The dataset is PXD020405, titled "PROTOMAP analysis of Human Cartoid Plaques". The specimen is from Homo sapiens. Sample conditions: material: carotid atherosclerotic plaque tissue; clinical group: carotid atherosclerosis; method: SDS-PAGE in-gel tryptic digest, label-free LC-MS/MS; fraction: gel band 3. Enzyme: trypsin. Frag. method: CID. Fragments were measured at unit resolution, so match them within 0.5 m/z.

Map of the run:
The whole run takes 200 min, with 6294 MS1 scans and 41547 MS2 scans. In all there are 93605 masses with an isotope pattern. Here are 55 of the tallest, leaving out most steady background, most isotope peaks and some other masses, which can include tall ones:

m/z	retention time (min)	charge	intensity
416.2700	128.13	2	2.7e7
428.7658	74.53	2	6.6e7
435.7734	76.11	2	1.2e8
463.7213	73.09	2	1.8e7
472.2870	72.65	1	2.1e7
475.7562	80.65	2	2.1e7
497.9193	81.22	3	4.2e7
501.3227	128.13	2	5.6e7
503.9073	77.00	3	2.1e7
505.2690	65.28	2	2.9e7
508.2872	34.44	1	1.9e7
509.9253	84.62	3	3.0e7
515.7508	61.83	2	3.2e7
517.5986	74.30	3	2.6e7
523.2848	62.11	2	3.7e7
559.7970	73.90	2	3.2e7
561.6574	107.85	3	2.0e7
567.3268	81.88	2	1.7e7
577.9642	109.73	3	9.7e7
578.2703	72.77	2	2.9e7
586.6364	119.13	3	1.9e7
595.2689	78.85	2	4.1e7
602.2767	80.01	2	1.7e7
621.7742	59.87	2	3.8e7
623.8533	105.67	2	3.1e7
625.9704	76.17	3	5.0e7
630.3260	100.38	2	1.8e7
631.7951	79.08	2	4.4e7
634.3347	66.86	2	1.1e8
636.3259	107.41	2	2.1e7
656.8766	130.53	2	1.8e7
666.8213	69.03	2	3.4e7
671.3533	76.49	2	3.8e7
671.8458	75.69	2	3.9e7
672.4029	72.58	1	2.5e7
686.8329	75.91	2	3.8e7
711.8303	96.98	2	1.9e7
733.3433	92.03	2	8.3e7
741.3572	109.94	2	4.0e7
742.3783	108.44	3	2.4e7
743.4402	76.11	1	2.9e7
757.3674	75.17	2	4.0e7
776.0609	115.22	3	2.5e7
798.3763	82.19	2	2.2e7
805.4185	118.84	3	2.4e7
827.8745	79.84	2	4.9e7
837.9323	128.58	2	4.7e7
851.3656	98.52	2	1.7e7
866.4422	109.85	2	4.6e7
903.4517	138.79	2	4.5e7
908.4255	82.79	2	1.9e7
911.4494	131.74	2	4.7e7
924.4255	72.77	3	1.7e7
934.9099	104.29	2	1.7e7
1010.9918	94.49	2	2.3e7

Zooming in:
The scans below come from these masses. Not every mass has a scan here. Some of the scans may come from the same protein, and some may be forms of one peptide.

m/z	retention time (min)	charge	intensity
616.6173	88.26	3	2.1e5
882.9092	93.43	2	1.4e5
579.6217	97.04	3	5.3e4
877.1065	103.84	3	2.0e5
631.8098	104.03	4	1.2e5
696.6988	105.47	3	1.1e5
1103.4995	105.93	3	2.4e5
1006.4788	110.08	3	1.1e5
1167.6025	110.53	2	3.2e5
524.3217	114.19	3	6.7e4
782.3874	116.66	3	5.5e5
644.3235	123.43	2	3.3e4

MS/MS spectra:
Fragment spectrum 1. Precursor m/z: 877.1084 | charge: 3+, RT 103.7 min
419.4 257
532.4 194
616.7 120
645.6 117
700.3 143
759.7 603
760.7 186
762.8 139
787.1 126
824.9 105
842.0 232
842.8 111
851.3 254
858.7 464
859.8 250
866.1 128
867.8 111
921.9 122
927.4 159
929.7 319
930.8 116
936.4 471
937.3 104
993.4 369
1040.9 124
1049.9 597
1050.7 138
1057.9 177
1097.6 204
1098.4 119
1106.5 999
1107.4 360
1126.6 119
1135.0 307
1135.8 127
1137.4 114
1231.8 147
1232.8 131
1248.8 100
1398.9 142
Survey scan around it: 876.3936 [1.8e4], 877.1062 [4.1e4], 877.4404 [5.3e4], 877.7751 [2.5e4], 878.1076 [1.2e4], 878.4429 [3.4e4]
Best hit: ISGVALHDQGQYEC[Propionamide]QAVNIIGSQK
ID confidence: strong
Protein: Peroxidasin homolog (PXDN, Q92626)
Annotation: {"b20^2+": 1106.5, "y7": 759.7, "b19^2+": 1049.9, "b17^2+": 936.4, "y8": 858.7, "b18^2+": 993.4, "y9": 929.7, "b21^2+": 1135.0, "y4": 419.4, "b15^2+": 851.3, "y8 M+1": 859.8, "b15-H2O^2+": 842.0, "y5": 532.4, "y7 M+1": 760.7, "y10": 1057.9, "y11": 1231.8, "b13^2+": 700.3, "b13": 1398.9, "y13^2+": 762.8, "y11 M+1": 1232.8, "b14^2+": 787.1, "y11^2+": 616.7, "y6": 645.6, "y9 M+1": 930.8, "y20^2+": 1137.4}

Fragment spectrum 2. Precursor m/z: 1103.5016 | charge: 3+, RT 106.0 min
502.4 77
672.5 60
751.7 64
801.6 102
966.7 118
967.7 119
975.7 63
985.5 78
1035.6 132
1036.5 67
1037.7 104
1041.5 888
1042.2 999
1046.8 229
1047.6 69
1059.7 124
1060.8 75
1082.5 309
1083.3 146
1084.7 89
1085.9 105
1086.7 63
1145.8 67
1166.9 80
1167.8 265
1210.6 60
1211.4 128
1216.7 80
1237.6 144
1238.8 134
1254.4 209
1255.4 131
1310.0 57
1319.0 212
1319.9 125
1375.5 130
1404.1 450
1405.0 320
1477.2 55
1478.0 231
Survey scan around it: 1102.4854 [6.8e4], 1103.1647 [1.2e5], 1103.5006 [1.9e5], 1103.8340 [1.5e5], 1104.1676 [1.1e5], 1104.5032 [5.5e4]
Best hit: ADPAFGLESSGIAGTTSDEPERIEESGN[Deamidated]DEAR
ID confidence: very weak
Protein: SWI/SNF complex subunit SMARCC2 (SMARCC2, Q8TAQ2), if the peptide is right
Annotation: {"y30^3+": 1041.5, "y27^2+": 1404.1, "y20^2+": 1082.5, "y22^2+": 1167.8, "y28^2+": 1478.0, "y19^2+": 1046.8, "y25^2+": 1319.0, "y24^2+": 1254.4, "y26^2+": 1375.5, "y23^2+": 1211.4, "y17^2+": 967.7, "b13": 1216.7, "y28^3+": 985.5, "b5": 502.4, "y13^2+": 751.7, "b10": 975.7, "b7": 672.5, "y25-H2O^2+": 1310.0}

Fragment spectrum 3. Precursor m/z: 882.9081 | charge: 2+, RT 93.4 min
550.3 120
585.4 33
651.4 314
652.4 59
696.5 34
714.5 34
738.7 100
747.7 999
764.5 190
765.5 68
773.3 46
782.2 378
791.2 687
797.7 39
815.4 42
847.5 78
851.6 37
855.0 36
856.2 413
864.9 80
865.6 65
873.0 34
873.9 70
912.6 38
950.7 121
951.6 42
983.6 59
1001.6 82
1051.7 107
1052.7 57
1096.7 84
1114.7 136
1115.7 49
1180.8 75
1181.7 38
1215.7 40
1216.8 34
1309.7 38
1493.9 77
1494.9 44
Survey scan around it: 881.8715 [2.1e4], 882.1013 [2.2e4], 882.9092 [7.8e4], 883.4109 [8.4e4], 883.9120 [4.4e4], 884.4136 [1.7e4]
Best hit: LASPSEETWITC[Propionamide]DNK
ID confidence: moderate
Protein: Scavenger receptor cysteine-rich type 1 protein M130 (CD163, Q86VB7), if the peptide is right
Annotation: {"y12^2+": 747.7, "y13^2+": 791.2, "y13-H2O^2+": 782.2, "y5": 651.4, "y6": 764.5, "b10": 1114.7, "y7": 950.7, "y4": 550.3, "y8": 1051.7, "y12-H2O^2+": 738.7, "b10-H2O": 1096.7, "b9": 1001.6, "y12": 1493.9, "y9": 1180.8, "y6 M+1": 765.5, "y5 M+1": 652.4, "b9-H2O": 983.6, "y8 M+1": 1052.7, "b10 M+1": 1115.7, "y12 M+1": 1494.9, "y7 M+1": 951.6, "b11": 1215.7, "y10": 1309.7, "y9 M+1": 1181.7, "b7": 714.5, "b7-H2O": 696.5, "b11 M+1": 1216.8, "b6": 585.4}

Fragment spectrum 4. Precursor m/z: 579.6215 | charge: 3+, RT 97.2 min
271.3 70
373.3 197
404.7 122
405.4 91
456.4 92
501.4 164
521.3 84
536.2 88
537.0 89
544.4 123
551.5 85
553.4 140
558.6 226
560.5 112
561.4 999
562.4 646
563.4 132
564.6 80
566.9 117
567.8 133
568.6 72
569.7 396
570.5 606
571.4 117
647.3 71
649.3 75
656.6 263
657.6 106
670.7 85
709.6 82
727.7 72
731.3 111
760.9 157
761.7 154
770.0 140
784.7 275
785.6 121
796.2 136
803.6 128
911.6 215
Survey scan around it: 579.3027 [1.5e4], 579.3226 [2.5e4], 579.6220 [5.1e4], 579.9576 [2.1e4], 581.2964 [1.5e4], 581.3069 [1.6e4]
Best hit: VVIEGQTVDFQC[Propionamide]EAK
ID confidence: very weak
Protein: Peroxidasin homolog (PXDN, Q92626), if the peptide is right
Annotation: {"y7": 911.6, "y13^2+": 770.0, "y6 or b14^2+": 796.2, "b8-H2O^2+": 404.7, "y7^2+": 456.4, "y4": 521.3, "y5": 649.3, "b7": 727.7}

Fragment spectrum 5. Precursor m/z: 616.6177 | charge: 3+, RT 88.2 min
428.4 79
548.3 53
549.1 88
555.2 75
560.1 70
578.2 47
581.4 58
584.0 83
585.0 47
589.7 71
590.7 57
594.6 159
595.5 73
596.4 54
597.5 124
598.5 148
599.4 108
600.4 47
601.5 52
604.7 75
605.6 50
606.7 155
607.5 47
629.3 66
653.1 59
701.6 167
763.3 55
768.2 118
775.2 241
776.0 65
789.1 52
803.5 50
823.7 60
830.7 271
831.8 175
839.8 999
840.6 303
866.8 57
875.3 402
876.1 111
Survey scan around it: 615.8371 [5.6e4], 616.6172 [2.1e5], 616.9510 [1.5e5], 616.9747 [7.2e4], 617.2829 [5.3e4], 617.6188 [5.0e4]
Best hit: VAEFPHGYGSC[Propionamide]DEIPR
ID confidence: moderate
Protein: Peroxidasin homolog (PXDN, Q92626), if the peptide is right
Annotation: {"y14^2+": 839.8, "y15^2+": 875.3, "y13^2+": 775.2, "y12^2+": 701.6, "y15^3+ or y10^2+": 584.0, "y5": 629.3}

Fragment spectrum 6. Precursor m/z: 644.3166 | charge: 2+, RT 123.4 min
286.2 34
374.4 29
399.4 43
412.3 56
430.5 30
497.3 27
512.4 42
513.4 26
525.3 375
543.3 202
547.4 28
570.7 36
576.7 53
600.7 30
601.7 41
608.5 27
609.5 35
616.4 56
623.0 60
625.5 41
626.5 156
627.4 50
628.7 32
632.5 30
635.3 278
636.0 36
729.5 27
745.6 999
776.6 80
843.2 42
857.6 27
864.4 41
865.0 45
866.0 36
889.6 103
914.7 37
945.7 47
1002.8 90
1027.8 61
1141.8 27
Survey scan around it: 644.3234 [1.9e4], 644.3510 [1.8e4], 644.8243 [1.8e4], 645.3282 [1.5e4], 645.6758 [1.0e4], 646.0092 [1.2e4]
Best hit: no reliable match

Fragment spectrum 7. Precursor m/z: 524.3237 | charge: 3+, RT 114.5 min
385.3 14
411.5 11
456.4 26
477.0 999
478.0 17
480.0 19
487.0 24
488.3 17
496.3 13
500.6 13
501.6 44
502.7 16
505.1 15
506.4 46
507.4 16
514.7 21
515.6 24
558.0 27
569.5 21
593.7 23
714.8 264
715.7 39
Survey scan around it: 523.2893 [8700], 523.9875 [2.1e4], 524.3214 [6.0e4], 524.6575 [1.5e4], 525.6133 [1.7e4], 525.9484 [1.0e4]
Best hit: VKFC[Carbamidomethyl]LLGALLAPIR
ID confidence: weak
Protein: Lysophospholipid acyltransferase LPCAT4 (LPCAT4, Q643R3), if the peptide is right
Annotation: {"y4": 456.4, "y5": 569.5}

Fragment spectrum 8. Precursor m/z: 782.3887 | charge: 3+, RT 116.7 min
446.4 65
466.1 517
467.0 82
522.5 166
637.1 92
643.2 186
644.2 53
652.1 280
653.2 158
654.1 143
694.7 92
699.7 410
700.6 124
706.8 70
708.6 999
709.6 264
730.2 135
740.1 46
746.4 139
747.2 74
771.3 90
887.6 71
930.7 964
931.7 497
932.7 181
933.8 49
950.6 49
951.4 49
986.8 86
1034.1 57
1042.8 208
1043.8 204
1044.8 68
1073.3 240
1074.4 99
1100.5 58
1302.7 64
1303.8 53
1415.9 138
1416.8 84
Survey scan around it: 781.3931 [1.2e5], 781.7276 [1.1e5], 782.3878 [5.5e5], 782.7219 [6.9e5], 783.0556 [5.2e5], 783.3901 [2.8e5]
Best hit: unidentified

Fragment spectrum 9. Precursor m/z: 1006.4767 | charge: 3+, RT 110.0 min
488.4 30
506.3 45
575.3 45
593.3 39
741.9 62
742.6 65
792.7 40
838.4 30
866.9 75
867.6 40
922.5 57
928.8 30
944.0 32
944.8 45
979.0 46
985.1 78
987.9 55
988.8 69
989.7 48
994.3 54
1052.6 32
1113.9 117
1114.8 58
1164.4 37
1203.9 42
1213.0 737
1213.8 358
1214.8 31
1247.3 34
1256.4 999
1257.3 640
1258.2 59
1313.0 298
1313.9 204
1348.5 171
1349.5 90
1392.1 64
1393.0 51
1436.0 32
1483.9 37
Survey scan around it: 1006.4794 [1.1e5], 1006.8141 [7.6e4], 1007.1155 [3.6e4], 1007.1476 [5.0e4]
Best hit: M[Oxidation]SSAISPTPEISSETPGYIYSSN[Deamidated]FHAVK
ID confidence: very weak
Protein: a variant or close relative of Sorbin and SH3 domain-containing protein 1 (SORBS1, Q9BX66), if the peptide is right
Annotation: {"y23^2+": 1256.4, "y22^2+": 1213.0, "y24^2+": 1313.0, "y25^2+": 1348.5, "y20^2+": 1113.9, "y26^2+": 1392.1, "b5": 506.3, "b6-H2O": 575.3, "b6": 593.3, "y13": 1483.9}

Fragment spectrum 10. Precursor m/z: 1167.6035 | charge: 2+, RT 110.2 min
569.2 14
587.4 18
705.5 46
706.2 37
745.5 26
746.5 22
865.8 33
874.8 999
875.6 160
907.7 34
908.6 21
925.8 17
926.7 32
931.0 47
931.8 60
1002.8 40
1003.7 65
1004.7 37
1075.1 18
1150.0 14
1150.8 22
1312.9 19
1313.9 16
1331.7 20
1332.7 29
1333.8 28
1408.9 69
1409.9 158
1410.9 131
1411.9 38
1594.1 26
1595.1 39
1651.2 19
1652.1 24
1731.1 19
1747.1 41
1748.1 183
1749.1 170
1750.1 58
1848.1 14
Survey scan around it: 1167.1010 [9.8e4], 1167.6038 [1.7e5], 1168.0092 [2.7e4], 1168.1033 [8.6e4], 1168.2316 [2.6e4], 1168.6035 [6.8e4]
Best hit: GESLSLPGPSPPPDGTEQ[Deamidated]VIISR
ID confidence: weak
Protein: Protein Niban 1 (NIBAN1, Q9BZQ8), if the peptide is right
Annotation: {"y17^2+": 874.8, "y17": 1748.1, "y17 M+1": 1749.1, "y13": 1409.9, "y13 M+1": 1410.9, "y9": 1003.7, "y13^2+": 705.5, "b10-H2O": 907.7, "y17-H2O^2+": 865.8, "y15": 1594.1, "b10-H2O M+1": 908.6, "b14": 1331.7}

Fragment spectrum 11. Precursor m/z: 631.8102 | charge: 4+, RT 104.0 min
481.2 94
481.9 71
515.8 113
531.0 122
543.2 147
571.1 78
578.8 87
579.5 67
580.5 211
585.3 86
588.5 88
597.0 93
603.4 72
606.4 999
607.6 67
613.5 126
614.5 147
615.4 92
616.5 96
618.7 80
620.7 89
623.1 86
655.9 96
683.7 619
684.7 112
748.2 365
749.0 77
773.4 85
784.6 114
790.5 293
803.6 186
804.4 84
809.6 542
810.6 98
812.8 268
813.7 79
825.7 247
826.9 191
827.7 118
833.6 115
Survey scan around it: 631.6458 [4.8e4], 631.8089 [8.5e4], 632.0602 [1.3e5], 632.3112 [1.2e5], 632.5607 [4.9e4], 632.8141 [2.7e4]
Best hit: VGDRN[Deamidated]TEQEEGGEAVHEVEVVIK
ID confidence: very weak
Protein: Coagulation factor X (F10, P00742), if the peptide is right
Annotation: {"y13^2+": 683.7, "y14^2+": 748.2, "b10^2+": 580.5, "b5": 543.2, "b9^2+": 515.8, "b7": 773.4}

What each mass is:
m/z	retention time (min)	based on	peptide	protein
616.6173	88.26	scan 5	VAEFPHGYGSC[Propionamide]DEIPR (uncertain)	PXDN, if the peptide is right
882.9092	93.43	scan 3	LASPSEETWITC[Propionamide]DNK (uncertain)	CD163, if the peptide is right
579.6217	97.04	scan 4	VVIEGQTVDFQC[Propionamide]EAK (only a guess)	PXDN, if the peptide is right
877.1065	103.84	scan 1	ISGVALHDQGQYEC[Propionamide]QAVNIIGSQK	PXDN
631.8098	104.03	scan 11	VGDRN[Deamidated]TEQEEGGEAVHEVEVVIK (only a guess)	F10, if the peptide is right
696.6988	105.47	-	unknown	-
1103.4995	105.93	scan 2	ADPAFGLESSGIAGTTSDEPERIEESGN[Deamidated]DEAR (only a guess)	SMARCC2, if the peptide is right
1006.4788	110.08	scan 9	M[Oxidation]SSAISPTPEISSETPGYIYSSN[Deamidated]FHAVK (only a guess)	a variant or close relative of SORBS1, if the peptide is right
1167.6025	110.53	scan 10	GESLSLPGPSPPPDGTEQ[Deamidated]VIISR (uncertain)	NIBAN1, if the peptide is right
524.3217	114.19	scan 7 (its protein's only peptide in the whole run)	VKFC[Carbamidomethyl]LLGALLAPIR (uncertain)	LPCAT4, if the peptide is right (rests on one peptide)
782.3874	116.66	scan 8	unknown	-
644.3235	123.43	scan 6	unknown	-